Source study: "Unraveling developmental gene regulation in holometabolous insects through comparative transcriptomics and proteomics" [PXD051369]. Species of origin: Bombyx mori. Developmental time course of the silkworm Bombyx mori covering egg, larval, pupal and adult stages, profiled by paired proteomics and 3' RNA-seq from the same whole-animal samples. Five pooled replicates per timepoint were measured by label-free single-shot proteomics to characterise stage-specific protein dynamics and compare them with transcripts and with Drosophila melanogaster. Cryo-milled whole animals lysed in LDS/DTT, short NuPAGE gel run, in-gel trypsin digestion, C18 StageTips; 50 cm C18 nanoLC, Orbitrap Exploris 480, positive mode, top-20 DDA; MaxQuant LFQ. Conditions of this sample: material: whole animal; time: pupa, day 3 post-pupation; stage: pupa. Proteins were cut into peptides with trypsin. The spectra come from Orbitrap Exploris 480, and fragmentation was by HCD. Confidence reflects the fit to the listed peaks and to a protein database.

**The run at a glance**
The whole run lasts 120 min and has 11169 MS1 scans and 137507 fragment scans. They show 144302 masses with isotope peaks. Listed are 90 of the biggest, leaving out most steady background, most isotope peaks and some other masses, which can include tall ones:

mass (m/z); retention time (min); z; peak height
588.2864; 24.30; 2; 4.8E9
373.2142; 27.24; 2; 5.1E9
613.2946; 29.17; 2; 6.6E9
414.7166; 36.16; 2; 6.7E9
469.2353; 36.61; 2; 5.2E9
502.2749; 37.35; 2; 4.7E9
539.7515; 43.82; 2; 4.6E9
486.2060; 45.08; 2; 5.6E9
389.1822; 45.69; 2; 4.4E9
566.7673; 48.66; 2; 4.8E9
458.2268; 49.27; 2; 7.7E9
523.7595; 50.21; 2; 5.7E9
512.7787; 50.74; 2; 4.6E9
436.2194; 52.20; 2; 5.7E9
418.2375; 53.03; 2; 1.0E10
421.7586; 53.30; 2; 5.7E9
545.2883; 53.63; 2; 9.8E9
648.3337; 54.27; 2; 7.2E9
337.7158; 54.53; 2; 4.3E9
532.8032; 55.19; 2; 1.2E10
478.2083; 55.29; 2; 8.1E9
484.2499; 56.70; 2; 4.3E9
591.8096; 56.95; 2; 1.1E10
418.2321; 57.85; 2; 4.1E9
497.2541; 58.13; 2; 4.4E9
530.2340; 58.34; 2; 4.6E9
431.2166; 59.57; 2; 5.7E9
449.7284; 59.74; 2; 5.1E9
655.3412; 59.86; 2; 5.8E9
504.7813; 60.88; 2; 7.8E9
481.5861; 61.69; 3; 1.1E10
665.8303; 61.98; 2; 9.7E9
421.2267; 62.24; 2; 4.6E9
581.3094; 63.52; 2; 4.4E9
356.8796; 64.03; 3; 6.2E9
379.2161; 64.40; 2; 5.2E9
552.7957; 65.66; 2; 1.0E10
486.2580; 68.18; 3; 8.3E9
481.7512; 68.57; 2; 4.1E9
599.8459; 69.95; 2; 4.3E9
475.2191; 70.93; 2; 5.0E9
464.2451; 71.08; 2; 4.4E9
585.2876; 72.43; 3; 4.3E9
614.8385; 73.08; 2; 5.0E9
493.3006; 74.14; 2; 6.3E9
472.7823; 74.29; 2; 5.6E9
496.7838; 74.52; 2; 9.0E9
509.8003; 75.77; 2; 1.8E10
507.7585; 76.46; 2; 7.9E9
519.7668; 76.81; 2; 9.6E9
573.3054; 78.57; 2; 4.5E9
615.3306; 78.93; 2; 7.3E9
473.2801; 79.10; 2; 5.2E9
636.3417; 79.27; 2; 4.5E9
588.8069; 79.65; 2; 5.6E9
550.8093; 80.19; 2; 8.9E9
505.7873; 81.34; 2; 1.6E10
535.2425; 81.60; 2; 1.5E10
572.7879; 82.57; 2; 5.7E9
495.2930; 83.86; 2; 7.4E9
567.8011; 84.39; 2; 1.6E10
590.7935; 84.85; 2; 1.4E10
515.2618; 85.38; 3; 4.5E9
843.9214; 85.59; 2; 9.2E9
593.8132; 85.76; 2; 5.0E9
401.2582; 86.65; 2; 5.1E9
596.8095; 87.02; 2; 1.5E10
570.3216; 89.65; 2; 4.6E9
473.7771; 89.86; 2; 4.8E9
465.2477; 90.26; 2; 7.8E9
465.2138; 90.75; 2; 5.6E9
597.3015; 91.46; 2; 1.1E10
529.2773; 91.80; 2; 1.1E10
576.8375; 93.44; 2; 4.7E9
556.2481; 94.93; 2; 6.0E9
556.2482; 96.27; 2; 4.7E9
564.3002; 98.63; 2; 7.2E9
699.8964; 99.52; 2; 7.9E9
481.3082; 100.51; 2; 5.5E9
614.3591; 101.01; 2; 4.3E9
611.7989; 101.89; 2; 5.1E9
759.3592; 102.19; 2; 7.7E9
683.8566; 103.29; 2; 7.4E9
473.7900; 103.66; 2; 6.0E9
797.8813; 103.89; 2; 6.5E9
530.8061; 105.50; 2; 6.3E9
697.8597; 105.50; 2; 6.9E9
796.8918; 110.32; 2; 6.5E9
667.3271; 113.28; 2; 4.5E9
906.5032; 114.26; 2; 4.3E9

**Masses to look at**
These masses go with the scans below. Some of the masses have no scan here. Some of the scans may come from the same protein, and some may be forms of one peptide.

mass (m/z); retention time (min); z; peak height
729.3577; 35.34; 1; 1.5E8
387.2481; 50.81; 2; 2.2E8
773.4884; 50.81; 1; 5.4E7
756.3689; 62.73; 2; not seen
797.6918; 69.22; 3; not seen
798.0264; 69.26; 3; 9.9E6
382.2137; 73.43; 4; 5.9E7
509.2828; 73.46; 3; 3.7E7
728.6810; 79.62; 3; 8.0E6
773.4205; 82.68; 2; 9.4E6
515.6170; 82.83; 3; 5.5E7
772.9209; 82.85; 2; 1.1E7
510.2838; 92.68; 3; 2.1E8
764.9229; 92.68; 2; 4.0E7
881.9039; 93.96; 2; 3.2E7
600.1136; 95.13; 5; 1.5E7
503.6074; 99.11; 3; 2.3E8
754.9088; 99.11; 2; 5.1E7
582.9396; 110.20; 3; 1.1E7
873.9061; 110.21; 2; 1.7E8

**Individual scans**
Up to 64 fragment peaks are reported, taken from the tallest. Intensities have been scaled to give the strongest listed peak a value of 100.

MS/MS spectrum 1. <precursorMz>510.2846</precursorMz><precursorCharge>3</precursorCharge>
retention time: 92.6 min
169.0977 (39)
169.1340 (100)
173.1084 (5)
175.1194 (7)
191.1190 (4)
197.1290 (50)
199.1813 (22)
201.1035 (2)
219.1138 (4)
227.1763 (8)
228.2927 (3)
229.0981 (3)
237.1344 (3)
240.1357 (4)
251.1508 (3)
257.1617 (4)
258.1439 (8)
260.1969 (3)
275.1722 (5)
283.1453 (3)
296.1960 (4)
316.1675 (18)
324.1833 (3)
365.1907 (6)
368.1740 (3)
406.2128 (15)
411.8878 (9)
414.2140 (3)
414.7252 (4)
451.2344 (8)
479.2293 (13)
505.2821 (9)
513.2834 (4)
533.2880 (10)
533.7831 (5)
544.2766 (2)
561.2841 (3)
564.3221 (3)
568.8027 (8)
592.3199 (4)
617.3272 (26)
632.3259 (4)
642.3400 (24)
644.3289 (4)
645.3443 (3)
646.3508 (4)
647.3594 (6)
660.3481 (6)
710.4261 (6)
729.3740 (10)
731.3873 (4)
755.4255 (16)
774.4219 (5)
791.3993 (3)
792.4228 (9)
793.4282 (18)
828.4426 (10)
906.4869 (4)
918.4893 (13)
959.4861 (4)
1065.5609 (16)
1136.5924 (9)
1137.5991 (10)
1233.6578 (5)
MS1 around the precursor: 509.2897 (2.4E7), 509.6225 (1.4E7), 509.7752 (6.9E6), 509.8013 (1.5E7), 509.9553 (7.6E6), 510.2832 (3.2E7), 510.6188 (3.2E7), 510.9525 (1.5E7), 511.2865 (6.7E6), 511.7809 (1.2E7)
Peak annotations: 275.17 is y2 +QK; 406.21 is y3 +M; 505.28 is y4 +V; 642.34 is y5 +H; 755.43 is y6 +I; 918.49 is y7 +Y; 1065.56 is y8 +F; 533.29 is y8²⁺; 1136.59 is y9 +A; 568.80 is y9²⁺; 1233.66 is y10 +P; 617.33 is y10²⁺; 411.89 is y10³⁺; 197.13 is b2 +VP; 296.20 is b3 +V; 774.42 is b7; 257.16 is y2-H2O; 258.14 is y2-NH3; 451.23 is y7-NH3²⁺; 169.13 is a2; 169.10 is internal PA; 191.12 is internal AF-CO; 219.11 is internal AF; 237.13 is internal HV; 251.15 is internal IH; 316.17 is internal PAF; 368.17 is internal HVM; 414.21 is internal YIH; 479.23 is internal PAFY; 513.28 is internal YIHV; 561.28 is internal FYIH; 729.37 is internal PAFYIH; 1137.60 is y9 M+1
Potential peptides:
1) VPVPAFYIHVMQK (near certain)

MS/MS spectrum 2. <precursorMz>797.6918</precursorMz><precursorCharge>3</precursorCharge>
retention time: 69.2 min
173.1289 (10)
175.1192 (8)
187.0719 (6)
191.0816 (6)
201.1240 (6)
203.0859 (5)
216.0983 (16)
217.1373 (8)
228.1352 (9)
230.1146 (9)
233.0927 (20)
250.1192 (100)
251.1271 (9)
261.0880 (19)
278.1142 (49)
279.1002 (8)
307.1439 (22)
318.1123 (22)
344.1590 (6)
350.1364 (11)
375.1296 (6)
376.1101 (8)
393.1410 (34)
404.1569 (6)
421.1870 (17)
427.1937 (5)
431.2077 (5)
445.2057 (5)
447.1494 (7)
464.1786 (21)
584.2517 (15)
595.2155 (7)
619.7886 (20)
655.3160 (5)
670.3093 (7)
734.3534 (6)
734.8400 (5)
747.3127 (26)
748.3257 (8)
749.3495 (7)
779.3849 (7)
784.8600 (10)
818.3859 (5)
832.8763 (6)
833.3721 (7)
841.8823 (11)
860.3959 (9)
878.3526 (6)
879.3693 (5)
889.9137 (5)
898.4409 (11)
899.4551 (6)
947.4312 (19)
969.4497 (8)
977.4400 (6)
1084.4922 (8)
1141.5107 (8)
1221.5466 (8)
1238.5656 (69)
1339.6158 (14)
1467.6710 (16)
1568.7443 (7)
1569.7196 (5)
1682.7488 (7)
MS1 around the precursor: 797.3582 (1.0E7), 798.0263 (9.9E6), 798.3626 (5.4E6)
Peak annotations: 307.14 is y2 +C[Carbamidomethyl]K; 421.19 is y3 +N; 584.25 is y4 +Y; 747.31 is y5 +Y; 860.40 is y6 +I; 947.43 is y7 +S; 1084.49 is y8 +H; 1141.51 is y9 +G; 1238.57 is y10 +P; 619.79 is y10²⁺; 1339.62 is y11 +T; 670.31 is y11²⁺; 1467.67 is y13 +GA; 784.86 is y14²⁺ +T; 1682.75 is y15 +N; 841.88 is y15²⁺; 278.11 is b2 +NY; 393.14 is b3 +D; 464.18 is b4 +A; 595.22 is b5 +M; 404.16 is y3-NH3; 1221.55 is y10-NH3; 832.88 is y15-H2O²⁺; 833.37 is y15-NH3²⁺; 889.91 is y16-NH3²⁺; 261.09 is b2-NH3; 375.13 is b3-H2O; 376.11 is b3-NH3; 447.15 is b4-NH3; 250.12 is a2; 173.13 is internal SI-CO; 187.07 is internal DA; 201.12 is internal SI; 203.09 is internal AM; 216.10 is internal NT; 228.14 is internal IN; 230.11 is internal TGA; 279.10 is internal YD; 318.11 is internal DAM; 344.16 is internal NTGA; 350.14 is internal YDA; 655.32 is internal PGHSIY
Potential peptides:
1) NYDAMINTGATPGHSIYYNC[Carbamidomethyl]K picked at isotope +1 (near certain)

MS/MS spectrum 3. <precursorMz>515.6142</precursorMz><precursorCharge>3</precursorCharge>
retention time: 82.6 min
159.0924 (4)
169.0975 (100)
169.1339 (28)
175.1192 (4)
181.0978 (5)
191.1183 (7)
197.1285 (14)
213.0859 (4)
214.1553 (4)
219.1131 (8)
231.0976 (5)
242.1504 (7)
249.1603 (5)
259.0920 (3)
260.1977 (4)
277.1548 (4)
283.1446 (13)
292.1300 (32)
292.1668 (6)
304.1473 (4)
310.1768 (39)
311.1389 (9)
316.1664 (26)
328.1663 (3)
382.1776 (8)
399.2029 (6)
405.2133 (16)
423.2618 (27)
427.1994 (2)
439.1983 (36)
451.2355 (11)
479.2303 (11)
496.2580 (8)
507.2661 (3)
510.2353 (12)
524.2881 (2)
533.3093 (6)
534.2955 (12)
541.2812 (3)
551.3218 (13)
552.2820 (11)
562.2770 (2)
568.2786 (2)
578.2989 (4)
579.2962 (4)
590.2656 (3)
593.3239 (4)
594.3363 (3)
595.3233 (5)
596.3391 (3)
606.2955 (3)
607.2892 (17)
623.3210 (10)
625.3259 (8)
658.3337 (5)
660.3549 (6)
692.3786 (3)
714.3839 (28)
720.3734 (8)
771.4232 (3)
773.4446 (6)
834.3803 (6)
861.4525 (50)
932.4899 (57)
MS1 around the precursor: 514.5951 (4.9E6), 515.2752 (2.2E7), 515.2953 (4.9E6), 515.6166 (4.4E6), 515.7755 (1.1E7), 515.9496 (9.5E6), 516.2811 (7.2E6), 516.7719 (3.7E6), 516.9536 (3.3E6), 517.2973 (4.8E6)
Compared with scan 1, this peptide measures about 15.99 Da heavier. Recurring here: that scan's b2. Shifted by that mass, divided by the ion's charge: that scan's y5 to 658.33, y6 to 771.42, y8²⁺ to 541.28, y10²⁺ to 625.33.
Peak annotations: 658.33 is y5; 771.42 is y6 +I; 541.28 is y8²⁺ +FY; 625.33 is y10²⁺ +PA; 197.13 is b2 +VP; 594.34 is y5-CH4SO; 568.28 is y9-NH3²⁺; 593.32 is y10-CH4SO²⁺; 169.13 is a2
Potential peptides:
1) VPVPAFYIHVM[Oxidation]QK (very likely)

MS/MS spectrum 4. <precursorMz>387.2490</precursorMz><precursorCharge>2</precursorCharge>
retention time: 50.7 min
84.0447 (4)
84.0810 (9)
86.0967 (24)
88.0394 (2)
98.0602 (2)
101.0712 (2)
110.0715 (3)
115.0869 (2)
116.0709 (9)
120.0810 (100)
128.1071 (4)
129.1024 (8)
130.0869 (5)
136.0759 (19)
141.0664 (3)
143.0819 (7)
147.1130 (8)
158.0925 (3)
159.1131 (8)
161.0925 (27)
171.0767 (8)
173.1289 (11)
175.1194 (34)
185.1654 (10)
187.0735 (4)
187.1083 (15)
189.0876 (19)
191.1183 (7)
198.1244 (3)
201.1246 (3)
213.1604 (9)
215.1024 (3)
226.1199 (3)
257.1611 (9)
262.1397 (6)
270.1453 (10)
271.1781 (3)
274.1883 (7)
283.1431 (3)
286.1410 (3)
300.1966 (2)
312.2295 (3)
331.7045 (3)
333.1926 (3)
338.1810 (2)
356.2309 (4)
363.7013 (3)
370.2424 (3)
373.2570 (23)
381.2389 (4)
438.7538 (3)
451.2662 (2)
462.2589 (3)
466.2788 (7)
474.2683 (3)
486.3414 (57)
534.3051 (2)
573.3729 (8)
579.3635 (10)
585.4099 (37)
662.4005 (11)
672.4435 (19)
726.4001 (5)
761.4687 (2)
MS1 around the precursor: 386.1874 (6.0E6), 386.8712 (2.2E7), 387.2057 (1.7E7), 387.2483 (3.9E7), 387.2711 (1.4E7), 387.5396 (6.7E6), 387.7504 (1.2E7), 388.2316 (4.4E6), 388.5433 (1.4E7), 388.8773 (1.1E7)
Peak annotations: 175.12 is y1 +R; 274.19 is y2 +V; 373.26 is y3 +V; 486.34 is y4 +L; 585.41 is y5 +V; 672.44 is y6 +S; 189.09 is b2 +TS; 158.09 is y1-NH3; 257.16 is y2-NH3; 356.23 is y3-NH3; 171.08 is b2-H2O; 270.15 is b3-H2O; 161.09 is a2; 159.11 is internal SV-CO; 185.17 is internal VL-CO; 187.11 is internal SV; 213.16 is internal VL; 312.23 is internal VLV; 86.10 is Imm-L/I
Potential peptides:
1) TSVLVVR (near certain)

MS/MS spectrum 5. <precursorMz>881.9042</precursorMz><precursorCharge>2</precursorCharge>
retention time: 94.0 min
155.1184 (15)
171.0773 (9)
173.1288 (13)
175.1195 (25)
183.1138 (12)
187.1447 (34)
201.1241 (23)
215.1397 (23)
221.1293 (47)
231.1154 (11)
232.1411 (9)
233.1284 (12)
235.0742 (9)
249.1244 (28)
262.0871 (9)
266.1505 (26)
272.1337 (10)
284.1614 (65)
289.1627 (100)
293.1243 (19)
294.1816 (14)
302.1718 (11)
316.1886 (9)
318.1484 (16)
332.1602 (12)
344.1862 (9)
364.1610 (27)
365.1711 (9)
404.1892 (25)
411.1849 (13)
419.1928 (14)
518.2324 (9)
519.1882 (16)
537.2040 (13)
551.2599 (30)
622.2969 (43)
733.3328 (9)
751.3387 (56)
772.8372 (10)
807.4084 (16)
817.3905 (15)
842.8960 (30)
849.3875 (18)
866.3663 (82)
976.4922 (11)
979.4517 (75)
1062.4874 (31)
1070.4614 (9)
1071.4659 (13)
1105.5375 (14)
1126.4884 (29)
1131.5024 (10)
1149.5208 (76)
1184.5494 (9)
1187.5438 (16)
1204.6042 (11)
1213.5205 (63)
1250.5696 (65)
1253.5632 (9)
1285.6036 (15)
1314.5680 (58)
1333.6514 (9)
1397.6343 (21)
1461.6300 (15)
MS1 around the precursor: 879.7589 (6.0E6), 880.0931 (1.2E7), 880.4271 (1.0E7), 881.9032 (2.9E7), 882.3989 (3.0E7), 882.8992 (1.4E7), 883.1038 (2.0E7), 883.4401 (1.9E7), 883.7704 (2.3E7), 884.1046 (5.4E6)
Peak annotations: 175.12 is y1 +R; 289.16 is y2 +N; 404.19 is y3 +D; 551.26 is y4 +F; 622.30 is y5 +A; 751.34 is y6 +E; 866.37 is y7 +D; 979.45 is y8 +L; 1126.49 is y9 +M[Oxidation]; 1213.52 is y10 +S; 1314.57 is y11 +T; 1461.63 is y12 +F; 201.12 is b2 +LS; 302.17 is b3 +T; 272.13 is y2-NH3; 733.33 is y6-H2O; 1062.49 is y9-CH4SO; 1149.52 is y10-CH4SO; 1250.57 is y11-CH4SO; 1397.63 is y12-CH4SO; 772.84 is y13-H2O²⁺; 183.11 is b2-H2O; 284.16 is b3-H2O; 173.13 is a2; 221.13 is internal TF-CO; 231.12 is internal TF-H2O; 235.07 is internal SM[Oxidation]; 249.12 is internal TF
Potential peptides:
1) LSTFTSM[Oxidation]LDEAFDNR (near certain)
Probable co-eluting peptide: TITLEVEASDTIENVK (2+), giving 215.14 is b2; 316.19 is b3; 976.49 is y9; 1105.54 is y10; 1204.60 is y11; 1333.65 is y12

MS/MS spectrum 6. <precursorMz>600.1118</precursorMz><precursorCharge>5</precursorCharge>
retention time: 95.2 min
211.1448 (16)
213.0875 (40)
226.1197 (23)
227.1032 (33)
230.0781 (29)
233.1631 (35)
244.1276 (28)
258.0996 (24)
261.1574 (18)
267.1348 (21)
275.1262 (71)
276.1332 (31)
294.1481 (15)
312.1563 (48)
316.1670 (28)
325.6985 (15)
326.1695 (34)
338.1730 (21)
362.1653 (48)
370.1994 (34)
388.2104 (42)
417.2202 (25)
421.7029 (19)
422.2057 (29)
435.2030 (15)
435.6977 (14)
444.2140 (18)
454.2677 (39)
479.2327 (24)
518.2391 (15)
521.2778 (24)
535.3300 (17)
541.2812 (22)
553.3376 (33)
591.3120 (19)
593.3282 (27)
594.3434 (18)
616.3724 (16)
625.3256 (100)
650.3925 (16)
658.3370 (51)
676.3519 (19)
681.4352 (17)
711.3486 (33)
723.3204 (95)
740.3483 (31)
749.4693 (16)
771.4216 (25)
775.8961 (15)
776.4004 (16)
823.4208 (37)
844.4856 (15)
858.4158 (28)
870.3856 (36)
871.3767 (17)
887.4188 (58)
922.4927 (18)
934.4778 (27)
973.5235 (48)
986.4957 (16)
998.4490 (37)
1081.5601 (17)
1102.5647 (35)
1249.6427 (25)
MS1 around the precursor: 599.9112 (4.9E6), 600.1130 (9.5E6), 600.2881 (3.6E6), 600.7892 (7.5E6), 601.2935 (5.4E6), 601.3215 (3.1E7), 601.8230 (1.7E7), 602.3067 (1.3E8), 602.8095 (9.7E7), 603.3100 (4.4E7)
Peak annotations: 422.21 is y3 +M[Oxidation]QK; 521.28 is y4 +V; 658.34 is y5 +H; 771.42 is y6 +I; 934.48 is y7 +Y; 1081.56 is y8 +F; 541.28 is y8²⁺; 1249.64 is y10 +PA; 625.33 is y10²⁺; 417.22 is y10³⁺; 275.13 is b2 +HH; 388.21 is b3 +I; 723.32 is b6 +YGD; 362.17 is b6²⁺; 870.39 is b7 +F; 435.70 is b7²⁺; 998.45 is b8 +Q; 775.90 is b13²⁺; 593.33 is y10-CH4SO²⁺; 370.20 is b3-H2O; 267.13 is b4-H2O²⁺; 211.14 is internal PL; 226.12 is internal QP; 244.13 is internal DK; 276.13 is internal FQ; 316.17 is internal PAF; 326.17 is internal PLD; 454.27 is internal PLDK; 479.23 is internal PAFY; 553.34 is internal PLDKV; 650.39 is internal PLDKVP; 776.40 is b13²⁺ M+1
Potential peptides:
1) HHIYGDFQPLDKVPVPAFYIHVM[Oxidation]QK picked at isotope +1 (near certain)

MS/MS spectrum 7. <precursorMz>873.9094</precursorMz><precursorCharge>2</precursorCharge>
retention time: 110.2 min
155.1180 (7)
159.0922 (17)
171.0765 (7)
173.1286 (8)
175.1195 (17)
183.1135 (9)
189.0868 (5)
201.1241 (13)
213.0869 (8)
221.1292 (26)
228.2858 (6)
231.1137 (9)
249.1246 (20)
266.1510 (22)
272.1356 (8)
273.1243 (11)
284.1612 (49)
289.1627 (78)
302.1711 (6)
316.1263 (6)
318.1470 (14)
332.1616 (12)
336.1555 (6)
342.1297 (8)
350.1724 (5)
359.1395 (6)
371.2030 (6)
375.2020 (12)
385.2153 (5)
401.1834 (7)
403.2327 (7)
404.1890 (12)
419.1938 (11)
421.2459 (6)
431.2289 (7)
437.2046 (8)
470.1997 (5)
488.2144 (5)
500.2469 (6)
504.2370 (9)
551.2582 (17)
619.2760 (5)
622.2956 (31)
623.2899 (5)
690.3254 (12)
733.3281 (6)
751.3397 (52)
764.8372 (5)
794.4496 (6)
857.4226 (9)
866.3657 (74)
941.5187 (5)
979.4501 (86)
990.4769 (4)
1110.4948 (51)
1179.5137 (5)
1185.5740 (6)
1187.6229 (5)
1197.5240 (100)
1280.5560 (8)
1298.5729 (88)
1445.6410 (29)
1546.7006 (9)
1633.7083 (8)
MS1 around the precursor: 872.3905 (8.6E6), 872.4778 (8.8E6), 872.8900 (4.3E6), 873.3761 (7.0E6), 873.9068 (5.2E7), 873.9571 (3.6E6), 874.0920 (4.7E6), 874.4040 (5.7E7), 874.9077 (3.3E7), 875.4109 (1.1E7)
Compared with scan 5, this peptide measures about 15.99 Da lighter. Recurring here: scan 5's y1, y2, y3, y4, y5, y6, y7 and y8. Moved by the same mass: that scan's y9 to 1110.49, y10 to 1197.52, y11 to 1298.57, y12 to 1445.64.
Peak annotations: 175.12 is y1 +R; 289.16 is y2 +N; 404.19 is y3 +D; 551.26 is y4 +F; 622.30 is y5 +A; 751.34 is y6 +E; 866.37 is y7 +D; 979.45 is y8 +L; 1110.49 is y9 +M; 1197.52 is y10 +S; 1298.57 is y11 +T; 1445.64 is y12 +F; 1546.70 is y13 +T; 1633.71 is y14 +S; 201.12 is b2 +LS; 302.17 is b3 +T; 272.14 is y2-NH3; 733.33 is y6-H2O; 1179.51 is y10-H2O; 1280.56 is y11-H2O; 764.84 is y13-H2O²⁺; 183.11 is b2-H2O; 284.16 is b3-H2O; 431.23 is b4-H2O; 173.13 is a2; 171.08 is internal ST-H2O; 189.09 is internal ST; 221.13 is internal TF-CO; 231.11 is internal TF-H2O; 249.12 is internal TF; 318.15 is internal STF-H2O; 332.16 is internal TFT-H2O; 336.16 is internal STF; 350.17 is internal TFT; 437.20 is internal STFT
Potential peptides:
1) LSTFTSMLDEAFDNR (near certain)

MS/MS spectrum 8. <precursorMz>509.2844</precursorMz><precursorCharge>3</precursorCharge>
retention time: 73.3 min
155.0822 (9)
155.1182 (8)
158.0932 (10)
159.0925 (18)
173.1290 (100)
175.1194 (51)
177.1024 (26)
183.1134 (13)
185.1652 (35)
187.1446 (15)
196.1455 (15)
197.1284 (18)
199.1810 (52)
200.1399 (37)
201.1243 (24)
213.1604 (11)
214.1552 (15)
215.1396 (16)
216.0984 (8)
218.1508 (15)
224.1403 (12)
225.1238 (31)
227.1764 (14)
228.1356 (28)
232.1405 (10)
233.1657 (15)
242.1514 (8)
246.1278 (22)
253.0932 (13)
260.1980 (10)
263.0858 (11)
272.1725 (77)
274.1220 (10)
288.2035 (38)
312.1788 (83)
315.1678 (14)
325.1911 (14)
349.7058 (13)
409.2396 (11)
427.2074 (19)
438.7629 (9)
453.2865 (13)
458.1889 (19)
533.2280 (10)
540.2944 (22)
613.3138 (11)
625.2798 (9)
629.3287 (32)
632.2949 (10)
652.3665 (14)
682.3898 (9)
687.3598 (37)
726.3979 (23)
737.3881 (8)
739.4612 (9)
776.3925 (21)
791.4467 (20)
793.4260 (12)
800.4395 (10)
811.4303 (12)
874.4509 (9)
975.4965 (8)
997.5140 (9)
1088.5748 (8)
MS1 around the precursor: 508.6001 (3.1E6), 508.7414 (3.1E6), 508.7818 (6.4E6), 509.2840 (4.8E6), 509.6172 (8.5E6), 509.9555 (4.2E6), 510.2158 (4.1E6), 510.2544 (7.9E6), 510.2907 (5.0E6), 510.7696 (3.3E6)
Peak annotations: 175.12 is y1 +R; 312.18 is y2 +H; 427.21 is y3 +D; 540.29 is y4 +I; 687.36 is y5 +F; 800.44 is y6 +L; 274.12 is b2 +C[Carbamidomethyl]L; 613.31 is b6; 726.40 is b7 +L; 158.09 is y1-NH3; 246.13 is a2; 228.14 is internal GGL
Potential peptides:
1) C[Carbamidomethyl]LKPGGLLFIDHR (near certain)

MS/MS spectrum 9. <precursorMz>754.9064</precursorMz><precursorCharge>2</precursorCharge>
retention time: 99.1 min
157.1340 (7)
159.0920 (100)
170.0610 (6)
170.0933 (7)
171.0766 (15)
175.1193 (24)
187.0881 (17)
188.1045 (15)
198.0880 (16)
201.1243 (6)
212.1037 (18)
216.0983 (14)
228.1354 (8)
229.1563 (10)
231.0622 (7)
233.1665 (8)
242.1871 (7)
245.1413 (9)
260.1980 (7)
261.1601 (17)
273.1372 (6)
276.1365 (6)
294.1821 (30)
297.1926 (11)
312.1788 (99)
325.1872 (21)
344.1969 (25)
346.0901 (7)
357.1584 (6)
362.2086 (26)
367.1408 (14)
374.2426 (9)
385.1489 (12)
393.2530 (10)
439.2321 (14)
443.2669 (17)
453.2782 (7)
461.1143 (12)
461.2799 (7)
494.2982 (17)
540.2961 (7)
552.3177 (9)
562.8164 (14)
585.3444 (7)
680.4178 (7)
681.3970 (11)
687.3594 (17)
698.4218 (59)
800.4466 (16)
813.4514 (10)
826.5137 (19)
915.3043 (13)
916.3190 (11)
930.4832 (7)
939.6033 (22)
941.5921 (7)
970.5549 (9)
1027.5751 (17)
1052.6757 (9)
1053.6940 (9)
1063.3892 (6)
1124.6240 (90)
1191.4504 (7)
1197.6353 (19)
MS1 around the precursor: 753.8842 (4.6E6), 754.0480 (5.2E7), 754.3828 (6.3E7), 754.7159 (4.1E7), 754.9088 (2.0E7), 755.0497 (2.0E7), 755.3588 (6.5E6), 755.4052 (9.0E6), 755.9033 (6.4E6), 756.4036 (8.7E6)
Compared with scan 8, this peptide measures about 17.03 Da lighter. Recurring here: scan 8's y1, y2, y4, y5 and y6.
Peak annotations: 175.12 is y1 +R; 312.18 is y2 +H; 540.30 is y4 +ID; 687.36 is y5 +F; 800.45 is y6 +L; 970.55 is y8 +GL; 1027.58 is y9 +G; 1124.62 is y10 +P; 562.82 is y10²⁺; 1197.64 is b11; 212.10 is internal PGG; 228.14 is internal GGL; 325.19 is internal PGGL; 374.24 is internal LLF; 585.34 is internal PGGLLF
Potential peptides:
1) C[Pyro-carbamidomethyl]LKPGGLLFIDHR (likely)

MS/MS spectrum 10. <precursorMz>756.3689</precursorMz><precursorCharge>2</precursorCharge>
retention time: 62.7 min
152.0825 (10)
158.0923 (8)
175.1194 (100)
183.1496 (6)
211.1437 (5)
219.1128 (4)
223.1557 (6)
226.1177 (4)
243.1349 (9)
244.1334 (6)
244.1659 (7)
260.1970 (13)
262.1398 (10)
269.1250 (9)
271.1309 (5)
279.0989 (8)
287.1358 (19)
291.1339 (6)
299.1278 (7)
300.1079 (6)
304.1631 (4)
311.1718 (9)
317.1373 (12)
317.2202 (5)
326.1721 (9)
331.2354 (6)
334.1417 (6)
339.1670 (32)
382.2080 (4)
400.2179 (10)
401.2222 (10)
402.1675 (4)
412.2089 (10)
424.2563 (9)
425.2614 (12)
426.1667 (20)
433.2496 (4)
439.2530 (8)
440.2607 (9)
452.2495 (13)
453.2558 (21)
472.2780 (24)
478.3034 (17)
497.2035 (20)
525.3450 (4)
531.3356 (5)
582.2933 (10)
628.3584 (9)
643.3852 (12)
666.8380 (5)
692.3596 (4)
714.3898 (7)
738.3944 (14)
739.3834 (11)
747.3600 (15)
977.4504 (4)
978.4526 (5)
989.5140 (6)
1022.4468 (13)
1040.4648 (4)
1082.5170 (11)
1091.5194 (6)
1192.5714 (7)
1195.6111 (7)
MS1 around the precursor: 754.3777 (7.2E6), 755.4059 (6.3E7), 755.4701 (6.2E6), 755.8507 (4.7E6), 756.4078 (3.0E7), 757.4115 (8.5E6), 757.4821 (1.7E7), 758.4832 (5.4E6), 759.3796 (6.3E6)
Peak annotations: 262.14 is y2 +DK; 472.28 is y4 +PL; 1082.52 is y9; 1195.61 is y10 +I; 666.84 is y11²⁺ +H; 317.14 is b2 +[Acetyl]-HH; 1040.46 is b8; 244.13 is y2-H2O; 299.13 is b2-H2O; 412.21 is b3-H2O; 1022.45 is b8-H2O; 152.08 is a1; 747.36 is prec-H2O²⁺
Potential peptides:
1) [Acetyl]-HHIYGDFQPLDK (long shot)

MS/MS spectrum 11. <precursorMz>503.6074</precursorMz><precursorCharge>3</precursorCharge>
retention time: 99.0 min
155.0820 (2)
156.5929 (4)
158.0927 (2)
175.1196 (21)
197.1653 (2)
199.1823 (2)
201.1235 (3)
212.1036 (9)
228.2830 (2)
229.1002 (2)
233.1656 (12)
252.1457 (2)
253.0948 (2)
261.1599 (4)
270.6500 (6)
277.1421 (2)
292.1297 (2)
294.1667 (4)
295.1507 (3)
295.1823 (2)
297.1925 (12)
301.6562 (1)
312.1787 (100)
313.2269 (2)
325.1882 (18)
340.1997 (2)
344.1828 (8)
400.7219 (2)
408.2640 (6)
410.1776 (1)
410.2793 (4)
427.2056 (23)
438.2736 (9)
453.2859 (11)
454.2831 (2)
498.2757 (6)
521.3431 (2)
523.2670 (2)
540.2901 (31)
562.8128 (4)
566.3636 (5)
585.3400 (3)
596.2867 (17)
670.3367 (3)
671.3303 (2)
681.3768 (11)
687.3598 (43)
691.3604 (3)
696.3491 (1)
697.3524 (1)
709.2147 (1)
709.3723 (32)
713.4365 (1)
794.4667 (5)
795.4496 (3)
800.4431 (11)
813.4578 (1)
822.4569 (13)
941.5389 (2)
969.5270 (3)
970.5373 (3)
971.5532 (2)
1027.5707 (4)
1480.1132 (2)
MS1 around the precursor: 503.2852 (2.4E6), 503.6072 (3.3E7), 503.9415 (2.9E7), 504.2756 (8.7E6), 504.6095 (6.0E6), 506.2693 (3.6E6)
Against scan 8, the neutral mass is about 17.03 Da lighter. The peaks in common include that scan's y1, y2, y3, y4, y5 and y6. Moved by the same mass: that scan's b6 to 596.29, b7 to 709.37.
Peak annotations: 175.12 is y1 +R; 312.18 is y2 +H; 156.59 is y2²⁺; 427.21 is y3 +D; 540.29 is y4 +I; 270.65 is y4²⁺; 687.36 is y5 +F; 344.18 is y5²⁺; 800.44 is y6 +L; 400.72 is y6²⁺; 1027.57 is y9 +GGL; 562.81 is y10²⁺ +P; 596.29 is b6; 709.37 is b7 +L; 822.46 is b8 +L; 969.53 is b9 +F; 158.09 is y1-NH3; 294.17 is y2-H2O; 295.15 is y2-NH3; 410.18 is y3-NH3; 523.27 is y4-NH3; 670.34 is y5-NH3; 691.36 is b7-H2O; 229.10 is a2; 681.38 is a7; 794.47 is a8; 155.08 is internal PG; 212.10 is internal PGG; 233.17 is internal LF-CO; 253.09 is internal DH; 261.16 is internal LF; 325.19 is internal PGGL; 340.20 is internal KPGG; 438.27 is internal PGGLL; 585.34 is internal PGGLLF; 970.54 is b9 M+1
Potential peptides:
1) C[Pyro-carbamidomethyl]LKPGGLLFIDHR (likely)

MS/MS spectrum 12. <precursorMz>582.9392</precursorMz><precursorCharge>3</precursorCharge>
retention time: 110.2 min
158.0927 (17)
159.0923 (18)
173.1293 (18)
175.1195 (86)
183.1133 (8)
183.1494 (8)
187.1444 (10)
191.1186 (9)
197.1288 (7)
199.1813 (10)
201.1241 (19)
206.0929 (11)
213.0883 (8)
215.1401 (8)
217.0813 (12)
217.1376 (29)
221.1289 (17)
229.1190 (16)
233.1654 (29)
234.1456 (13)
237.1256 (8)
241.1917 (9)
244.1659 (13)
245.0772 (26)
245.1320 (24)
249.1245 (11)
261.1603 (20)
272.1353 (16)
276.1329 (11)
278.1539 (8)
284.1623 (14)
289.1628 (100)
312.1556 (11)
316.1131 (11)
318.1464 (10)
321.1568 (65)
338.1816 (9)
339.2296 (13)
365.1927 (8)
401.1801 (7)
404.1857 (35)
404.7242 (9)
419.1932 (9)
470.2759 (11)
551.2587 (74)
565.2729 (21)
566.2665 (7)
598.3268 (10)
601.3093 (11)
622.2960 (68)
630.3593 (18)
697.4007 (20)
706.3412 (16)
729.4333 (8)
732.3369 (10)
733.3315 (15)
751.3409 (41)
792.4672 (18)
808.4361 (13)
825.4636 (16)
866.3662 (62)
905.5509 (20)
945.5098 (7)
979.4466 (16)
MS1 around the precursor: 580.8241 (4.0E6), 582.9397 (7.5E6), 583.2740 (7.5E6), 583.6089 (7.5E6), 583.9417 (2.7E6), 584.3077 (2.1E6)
The same neutral mass as scan 7, in a different charge state and at about the same time. Recurring here: scan 7's y1, y2, y3, y4, y5, y6, y7 and y8.
Peak annotations: 175.12 is y1 +R; 289.16 is y2 +N; 404.19 is y3 +D; 551.26 is y4 +F; 276.13 is y4²⁺; 622.30 is y5 +A; 751.34 is y6 +E; 866.37 is y7 +D; 979.45 is y8 +L; 201.12 is b2 +LS; 158.09 is y1-NH3; 272.14 is y2-NH3; 733.33 is y6-H2O; 183.11 is b2-H2O; 284.16 is b3-H2O; 173.13 is a2; 217.08 is internal DE-CO; 217.14 is internal ML-CO; 221.13 is internal TF-CO; 229.12 is internal LD; 245.08 is internal DE; 245.13 is internal ML; 249.12 is internal TF; 316.11 is internal DEA
Potential peptides:
1) LSTFTSMLDEAFDNR (near certain)

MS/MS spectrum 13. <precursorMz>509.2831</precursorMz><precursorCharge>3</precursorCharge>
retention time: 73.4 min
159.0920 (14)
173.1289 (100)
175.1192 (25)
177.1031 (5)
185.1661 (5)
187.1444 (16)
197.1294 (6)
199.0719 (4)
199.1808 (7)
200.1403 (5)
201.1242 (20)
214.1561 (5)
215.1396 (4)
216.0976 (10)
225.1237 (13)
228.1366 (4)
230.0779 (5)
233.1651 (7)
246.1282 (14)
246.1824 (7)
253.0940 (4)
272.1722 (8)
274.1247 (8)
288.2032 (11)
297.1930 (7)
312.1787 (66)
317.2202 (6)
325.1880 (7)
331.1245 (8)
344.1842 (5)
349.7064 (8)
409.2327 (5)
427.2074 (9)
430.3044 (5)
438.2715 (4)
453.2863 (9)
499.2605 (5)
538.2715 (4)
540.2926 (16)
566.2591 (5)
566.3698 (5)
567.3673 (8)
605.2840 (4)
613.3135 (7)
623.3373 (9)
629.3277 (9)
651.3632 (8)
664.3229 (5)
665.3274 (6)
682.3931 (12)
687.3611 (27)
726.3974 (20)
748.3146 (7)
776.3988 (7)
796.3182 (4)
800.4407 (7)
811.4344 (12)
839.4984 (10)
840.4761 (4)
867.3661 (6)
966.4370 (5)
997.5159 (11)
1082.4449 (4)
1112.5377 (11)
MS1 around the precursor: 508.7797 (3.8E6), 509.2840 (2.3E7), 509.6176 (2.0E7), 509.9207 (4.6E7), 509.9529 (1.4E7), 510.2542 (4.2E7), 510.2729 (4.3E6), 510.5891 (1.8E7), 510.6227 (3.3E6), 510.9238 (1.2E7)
Same precursor as scan 8 and at about the same time. Shared peaks include that scan's b6, b7, y1, y2, y3, y4, y5 and y6.
Peak annotations: 175.12 is y1 +R; 312.18 is y2 +H; 427.21 is y3 +D; 540.29 is y4 +I; 687.36 is y5 +F; 344.18 is y5²⁺; 800.44 is y6 +L; 274.12 is b2 +C[Carbamidomethyl]L; 613.31 is b6; 726.40 is b7 +L; 538.27 is b5-H2O; 246.13 is a2; 228.14 is internal GGL; 325.19 is internal PGGL; 438.27 is internal PGGLL
Potential peptides:
1) C[Carbamidomethyl]LKPGGLLFIDHR (near certain)
Probable co-eluting peptide: SLTNDWEDHLAVK (3+), giving 201.12 is b2; 246.18 is y2; 317.22 is y3; 430.30 is y4; 682.39 is y6; 811.43 is y7; 997.52 is y8; 1112.54 is y9

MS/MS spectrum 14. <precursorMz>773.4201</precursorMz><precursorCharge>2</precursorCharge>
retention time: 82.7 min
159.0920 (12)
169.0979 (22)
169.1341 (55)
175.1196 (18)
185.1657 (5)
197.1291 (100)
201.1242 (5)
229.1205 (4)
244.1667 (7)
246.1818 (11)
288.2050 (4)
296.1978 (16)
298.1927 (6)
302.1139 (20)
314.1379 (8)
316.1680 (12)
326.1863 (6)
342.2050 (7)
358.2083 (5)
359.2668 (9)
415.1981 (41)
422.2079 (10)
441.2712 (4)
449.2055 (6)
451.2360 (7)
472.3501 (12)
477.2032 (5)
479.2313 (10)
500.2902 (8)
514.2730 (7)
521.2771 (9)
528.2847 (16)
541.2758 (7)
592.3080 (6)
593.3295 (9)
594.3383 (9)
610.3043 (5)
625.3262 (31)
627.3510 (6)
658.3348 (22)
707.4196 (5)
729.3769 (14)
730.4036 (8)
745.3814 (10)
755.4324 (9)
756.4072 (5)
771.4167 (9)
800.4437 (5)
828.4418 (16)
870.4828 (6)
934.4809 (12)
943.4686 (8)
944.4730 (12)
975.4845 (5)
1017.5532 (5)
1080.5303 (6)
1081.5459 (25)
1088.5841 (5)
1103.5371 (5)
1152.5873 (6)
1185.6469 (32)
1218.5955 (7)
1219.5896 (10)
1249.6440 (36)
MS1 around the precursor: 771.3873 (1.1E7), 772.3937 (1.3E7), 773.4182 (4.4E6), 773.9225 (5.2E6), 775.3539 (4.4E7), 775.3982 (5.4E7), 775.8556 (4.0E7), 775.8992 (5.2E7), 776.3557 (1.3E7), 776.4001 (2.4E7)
Peak annotations: 422.21 is y3 +M[Oxidation]QK; 521.28 is y4 +V; 658.33 is y5 +H; 771.42 is y6 +I; 934.48 is y7 +Y; 1081.55 is y8 +F; 541.28 is y8²⁺; 1152.59 is y9 +A; 1249.64 is y10 +P; 625.33 is y10²⁺; 197.13 is b2 +VP; 296.20 is b3 +V; 358.21 is y3-CH4SO; 594.34 is y5-CH4SO; 707.42 is y6-CH4SO; 870.48 is y7-CH4SO; 1017.55 is y8-CH4SO; 1088.58 is y9-CH4SO; 1185.65 is y10-CH4SO; 593.33 is y10-CH4SO²⁺; 756.41 is b7-H2O; 169.13 is a2; 169.10 is internal PA; 316.17 is internal PAF; 479.23 is internal PAFY; 729.38 is internal PAFYIH
Potential peptides:
1) VPVPAFYIHVM[Oxidation]QK picked at isotope +1 (near certain)

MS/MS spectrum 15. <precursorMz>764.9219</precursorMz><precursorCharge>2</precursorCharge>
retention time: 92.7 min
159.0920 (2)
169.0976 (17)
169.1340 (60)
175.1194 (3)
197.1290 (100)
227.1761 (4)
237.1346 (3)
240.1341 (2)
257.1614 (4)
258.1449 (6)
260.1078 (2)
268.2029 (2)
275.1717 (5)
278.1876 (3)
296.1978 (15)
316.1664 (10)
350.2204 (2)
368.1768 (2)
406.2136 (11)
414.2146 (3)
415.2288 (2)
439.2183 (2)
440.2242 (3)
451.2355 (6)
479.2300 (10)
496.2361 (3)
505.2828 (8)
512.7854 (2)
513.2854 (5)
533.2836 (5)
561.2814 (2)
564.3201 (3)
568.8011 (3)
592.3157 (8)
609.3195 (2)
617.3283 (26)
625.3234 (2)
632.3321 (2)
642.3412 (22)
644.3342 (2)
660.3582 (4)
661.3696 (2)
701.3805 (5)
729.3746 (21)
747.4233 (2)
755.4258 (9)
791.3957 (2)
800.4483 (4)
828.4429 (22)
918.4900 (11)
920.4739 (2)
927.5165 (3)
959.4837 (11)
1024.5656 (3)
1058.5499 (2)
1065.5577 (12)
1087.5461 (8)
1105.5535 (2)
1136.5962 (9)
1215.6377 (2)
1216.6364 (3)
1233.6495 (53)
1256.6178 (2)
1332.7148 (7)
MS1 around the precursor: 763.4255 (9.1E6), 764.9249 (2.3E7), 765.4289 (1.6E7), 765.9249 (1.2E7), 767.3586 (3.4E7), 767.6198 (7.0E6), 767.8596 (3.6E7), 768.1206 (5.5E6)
The same neutral mass as scan 1, at another charge and at about the same time. Recurring here: that scan's y6, y7, y8, y8²⁺, y9, y9²⁺, y10 and y10²⁺.
Peak annotations: 275.17 is y2 +QK; 406.21 is y3 +M; 505.28 is y4 +V; 642.34 is y5 +H; 755.43 is y6 +I; 918.49 is y7 +Y; 1065.56 is y8 +F; 533.28 is y8²⁺; 1136.60 is y9 +A; 568.80 is y9²⁺; 1233.65 is y10 +P; 617.33 is y10²⁺; 1332.71 is y11 +V; 197.13 is b2 +VP; 296.20 is b3 +V; 1024.57 is b9; 512.79 is b9²⁺; 257.16 is y2-H2O; 258.14 is y2-NH3; 451.24 is y7-NH3²⁺; 278.19 is b3-H2O; 169.13 is a2; 268.20 is a3; 169.10 is internal PA; 237.13 is internal HV; 260.11 is internal MQ; 316.17 is internal PAF; 350.22 is internal IHV; 368.18 is internal HVM; 414.21 is internal YIH; 479.23 is internal PAFY; 496.24 is internal HVMQ; 513.29 is internal YIHV; 561.28 is internal FYIH; 592.32 is internal PAFYI; 729.37 is internal PAFYIH
Potential peptides:
1) VPVPAFYIHVMQK (near certain)

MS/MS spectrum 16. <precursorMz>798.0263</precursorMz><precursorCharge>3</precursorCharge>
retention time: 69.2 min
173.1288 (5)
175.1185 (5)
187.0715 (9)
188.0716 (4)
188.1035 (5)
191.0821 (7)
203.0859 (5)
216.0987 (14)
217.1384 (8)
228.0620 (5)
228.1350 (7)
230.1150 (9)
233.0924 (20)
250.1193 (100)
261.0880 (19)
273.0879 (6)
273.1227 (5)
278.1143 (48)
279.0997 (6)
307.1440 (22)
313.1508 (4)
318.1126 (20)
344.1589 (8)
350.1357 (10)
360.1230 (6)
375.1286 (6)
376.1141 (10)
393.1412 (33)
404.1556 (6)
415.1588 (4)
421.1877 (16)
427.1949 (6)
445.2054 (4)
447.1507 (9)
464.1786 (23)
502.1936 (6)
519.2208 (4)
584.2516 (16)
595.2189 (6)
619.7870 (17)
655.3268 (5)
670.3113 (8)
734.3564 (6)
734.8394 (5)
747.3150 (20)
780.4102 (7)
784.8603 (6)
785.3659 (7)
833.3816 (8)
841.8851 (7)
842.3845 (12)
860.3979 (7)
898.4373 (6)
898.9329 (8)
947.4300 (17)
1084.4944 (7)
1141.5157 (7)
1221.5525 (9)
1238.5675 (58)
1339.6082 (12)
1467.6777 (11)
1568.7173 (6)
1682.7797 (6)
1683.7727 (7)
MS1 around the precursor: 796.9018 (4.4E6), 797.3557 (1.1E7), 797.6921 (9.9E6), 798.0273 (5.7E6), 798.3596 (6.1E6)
Peak annotations: 307.14 is y2 +C[Carbamidomethyl]K; 421.19 is y3 +N; 584.25 is y4 +Y; 747.32 is y5 +Y; 860.40 is y6 +I; 947.43 is y7 +S; 1084.49 is y8 +H; 1141.52 is y9 +G; 1238.57 is y10 +P; 619.79 is y10²⁺; 1339.61 is y11 +T; 670.31 is y11²⁺; 1467.68 is y13 +GA; 1568.72 is y14 +T; 784.86 is y14²⁺; 1682.78 is y15 +N; 841.89 is y15²⁺; 278.11 is b2 +NY; 393.14 is b3 +D; 464.18 is b4 +A; 595.22 is b5 +M; 261.09 is b2-NH3; 375.13 is b3-H2O; 376.11 is b3-NH3; 447.15 is b4-NH3; 250.12 is a2; 187.07 is internal DA; 188.10 is internal NT-CO; 203.09 is internal AM; 216.10 is internal NT; 228.14 is internal IN; 230.12 is internal TGA; 273.12 is internal NTG; 279.10 is internal YD; 318.11 is internal DAM; 344.16 is internal NTGA; 350.14 is internal YDA; 785.37 is y14²⁺ M+1; 842.38 is y15²⁺ M+1; 1683.77 is y15 M+1
Potential peptides:
1) NYDAMINTGATPGHSIYYNC[Carbamidomethyl]K picked at isotope +2 (near certain)

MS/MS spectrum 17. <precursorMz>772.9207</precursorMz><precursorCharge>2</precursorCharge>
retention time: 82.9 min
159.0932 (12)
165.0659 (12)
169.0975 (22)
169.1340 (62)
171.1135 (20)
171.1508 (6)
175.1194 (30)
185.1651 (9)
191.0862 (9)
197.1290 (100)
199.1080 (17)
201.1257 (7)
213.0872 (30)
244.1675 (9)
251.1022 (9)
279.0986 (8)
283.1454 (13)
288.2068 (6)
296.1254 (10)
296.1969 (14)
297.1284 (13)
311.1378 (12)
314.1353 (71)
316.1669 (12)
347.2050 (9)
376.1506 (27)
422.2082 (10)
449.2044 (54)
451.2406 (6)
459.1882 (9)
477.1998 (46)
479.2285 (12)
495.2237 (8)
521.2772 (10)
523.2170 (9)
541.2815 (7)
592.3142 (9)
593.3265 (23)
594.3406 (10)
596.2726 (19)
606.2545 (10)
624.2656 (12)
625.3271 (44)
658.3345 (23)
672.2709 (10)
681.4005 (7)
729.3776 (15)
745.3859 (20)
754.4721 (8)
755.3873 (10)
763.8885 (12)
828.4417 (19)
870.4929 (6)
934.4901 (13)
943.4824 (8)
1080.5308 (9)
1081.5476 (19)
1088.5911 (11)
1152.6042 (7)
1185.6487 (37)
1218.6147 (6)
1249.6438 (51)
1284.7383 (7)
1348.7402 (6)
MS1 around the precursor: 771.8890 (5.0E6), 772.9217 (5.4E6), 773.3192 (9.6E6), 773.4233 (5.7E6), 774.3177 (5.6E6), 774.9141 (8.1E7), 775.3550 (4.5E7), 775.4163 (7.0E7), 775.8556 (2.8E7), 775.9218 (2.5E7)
Same neutral mass as scan 3, in a different charge state and at about the same time. Shared peaks include that scan's b2, y5, y8²⁺ and y10²⁺.
Peak annotations: 422.21 is y3 +M[Oxidation]QK; 521.28 is y4 +V; 658.33 is y5 +H; 934.49 is y7 +YI; 1081.55 is y8 +F; 541.28 is y8²⁺; 1152.60 is y9 +A; 1249.64 is y10 +P; 625.33 is y10²⁺; 197.13 is b2 +VP; 296.20 is b3 +V; 594.34 is y5-CH4SO; 1088.59 is y9-CH4SO; 1185.65 is y10-CH4SO; 593.33 is y10-CH4SO²⁺; 169.13 is a2; 316.17 is internal PAF; 479.23 is internal PAFY; 592.31 is internal PAFYI; 729.38 is internal PAFYIH
Potential peptides:
1) VPVPAFYIHVM[Oxidation]QK (near certain)

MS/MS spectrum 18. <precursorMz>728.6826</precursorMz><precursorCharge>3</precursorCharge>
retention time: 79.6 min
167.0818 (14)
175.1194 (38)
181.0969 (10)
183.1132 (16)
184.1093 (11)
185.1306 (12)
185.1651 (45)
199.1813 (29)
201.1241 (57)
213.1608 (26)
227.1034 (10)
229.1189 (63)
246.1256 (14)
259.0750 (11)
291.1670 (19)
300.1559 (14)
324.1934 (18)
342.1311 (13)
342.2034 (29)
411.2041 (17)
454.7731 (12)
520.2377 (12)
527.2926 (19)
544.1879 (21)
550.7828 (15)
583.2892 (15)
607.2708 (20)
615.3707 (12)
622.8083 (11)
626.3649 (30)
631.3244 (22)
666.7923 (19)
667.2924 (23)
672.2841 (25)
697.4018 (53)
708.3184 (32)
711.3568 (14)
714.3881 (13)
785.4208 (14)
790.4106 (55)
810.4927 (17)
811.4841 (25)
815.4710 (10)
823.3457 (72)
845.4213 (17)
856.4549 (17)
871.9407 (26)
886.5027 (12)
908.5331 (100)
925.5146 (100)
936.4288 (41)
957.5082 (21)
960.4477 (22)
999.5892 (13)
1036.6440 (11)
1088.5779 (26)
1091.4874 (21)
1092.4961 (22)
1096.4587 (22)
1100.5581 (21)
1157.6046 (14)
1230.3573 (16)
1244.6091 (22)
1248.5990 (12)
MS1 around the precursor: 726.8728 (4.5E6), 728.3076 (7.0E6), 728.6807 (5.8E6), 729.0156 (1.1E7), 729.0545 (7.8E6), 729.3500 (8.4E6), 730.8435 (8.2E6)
Peak annotations: 291.17 is y3 +GSK; 520.24 is y5 +ND; 607.27 is y6 +S; 708.32 is y7 +T; 823.35 is y8 +D; 936.43 is y9 +I; 1096.46 is y10 +C[Carbamidomethyl]; 527.29 is b5; 626.36 is b6 +V; 697.40 is b7 +A; 810.49 is b8 +L; 925.51 is b9 +D; 1088.58 is b10 +Y; 1248.60 is b11 +C[Carbamidomethyl]; 300.16 is internal ALD; 324.19 is internal ELV-H2O; 342.20 is internal ELV
Potential peptides:
1) GRAELVALDYC[Carbamidomethyl]IDTSNDGSK (near certain)

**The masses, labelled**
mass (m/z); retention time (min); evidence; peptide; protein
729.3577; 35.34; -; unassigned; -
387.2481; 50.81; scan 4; TSVLVVR; Glycine N-methyltransferase (A0A8R2M244)
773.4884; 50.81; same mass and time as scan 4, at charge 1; TSVLVVR; Glycine N-methyltransferase (A0A8R2M244)
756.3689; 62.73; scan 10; [Acetyl]-HHIYGDFQPLDK (only a guess); Glycine N-methyltransferase (A0A8R2M244), if the peptide is right
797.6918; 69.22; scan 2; NYDAMINTGATPGHSIYYNC[Carbamidomethyl]K picked at isotope +1; Glycine N-methyltransferase (A0A8R2M244)
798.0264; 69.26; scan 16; NYDAMINTGATPGHSIYYNC[Carbamidomethyl]K picked at isotope +2; Glycine N-methyltransferase (A0A8R2M244)
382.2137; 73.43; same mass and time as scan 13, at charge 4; C[Carbamidomethyl]LKPGGLLFIDHR; Glycine N-methyltransferase (A0A8R2M244)
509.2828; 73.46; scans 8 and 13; C[Carbamidomethyl]LKPGGLLFIDHR; Glycine N-methyltransferase (A0A8R2M244)
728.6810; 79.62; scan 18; GRAELVALDYC[Carbamidomethyl]IDTSNDGSK; Glycine N-methyltransferase (A0A8R2M244)
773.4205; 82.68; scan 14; VPVPAFYIHVM[Oxidation]QK picked at isotope +1; Glycine N-methyltransferase (A0A8R2M244)
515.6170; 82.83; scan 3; VPVPAFYIHVM[Oxidation]QK; Glycine N-methyltransferase (A0A8R2M244)
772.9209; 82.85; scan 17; VPVPAFYIHVM[Oxidation]QK; Glycine N-methyltransferase (A0A8R2M244)
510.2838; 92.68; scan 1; VPVPAFYIHVMQK; Glycine N-methyltransferase (A0A8R2M244)
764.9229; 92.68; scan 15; VPVPAFYIHVMQK; Glycine N-methyltransferase (A0A8R2M244)
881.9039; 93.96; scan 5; LSTFTSM[Oxidation]LDEAFDNR; Glycine N-methyltransferase (A0A8R2M244)
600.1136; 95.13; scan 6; HHIYGDFQPLDKVPVPAFYIHVM[Oxidation]QK picked at isotope +1; Glycine N-methyltransferase (A0A8R2M244)
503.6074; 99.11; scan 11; C[Pyro-carbamidomethyl]LKPGGLLFIDHR (uncertain); Glycine N-methyltransferase (A0A8R2M244), if the peptide is right
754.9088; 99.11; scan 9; C[Pyro-carbamidomethyl]LKPGGLLFIDHR (uncertain); Glycine N-methyltransferase (A0A8R2M244), if the peptide is right
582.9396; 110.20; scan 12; LSTFTSMLDEAFDNR; Glycine N-methyltransferase (A0A8R2M244)
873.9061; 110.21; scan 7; LSTFTSMLDEAFDNR; Glycine N-methyltransferase (A0A8R2M244)

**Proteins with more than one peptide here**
- Scans 1, 2, 3, 4, 5, 6, 7, 8, 12, 13, 14, 15, 16, 17 and 18: 7 peptides of Glycine N-methyltransferase (101738705, A0A8R2M244). These scans cover residues 168-201, 208-234, 249-263 and 266-290 of its 293 residues. Scans 9, 10 and 11 may belong here too.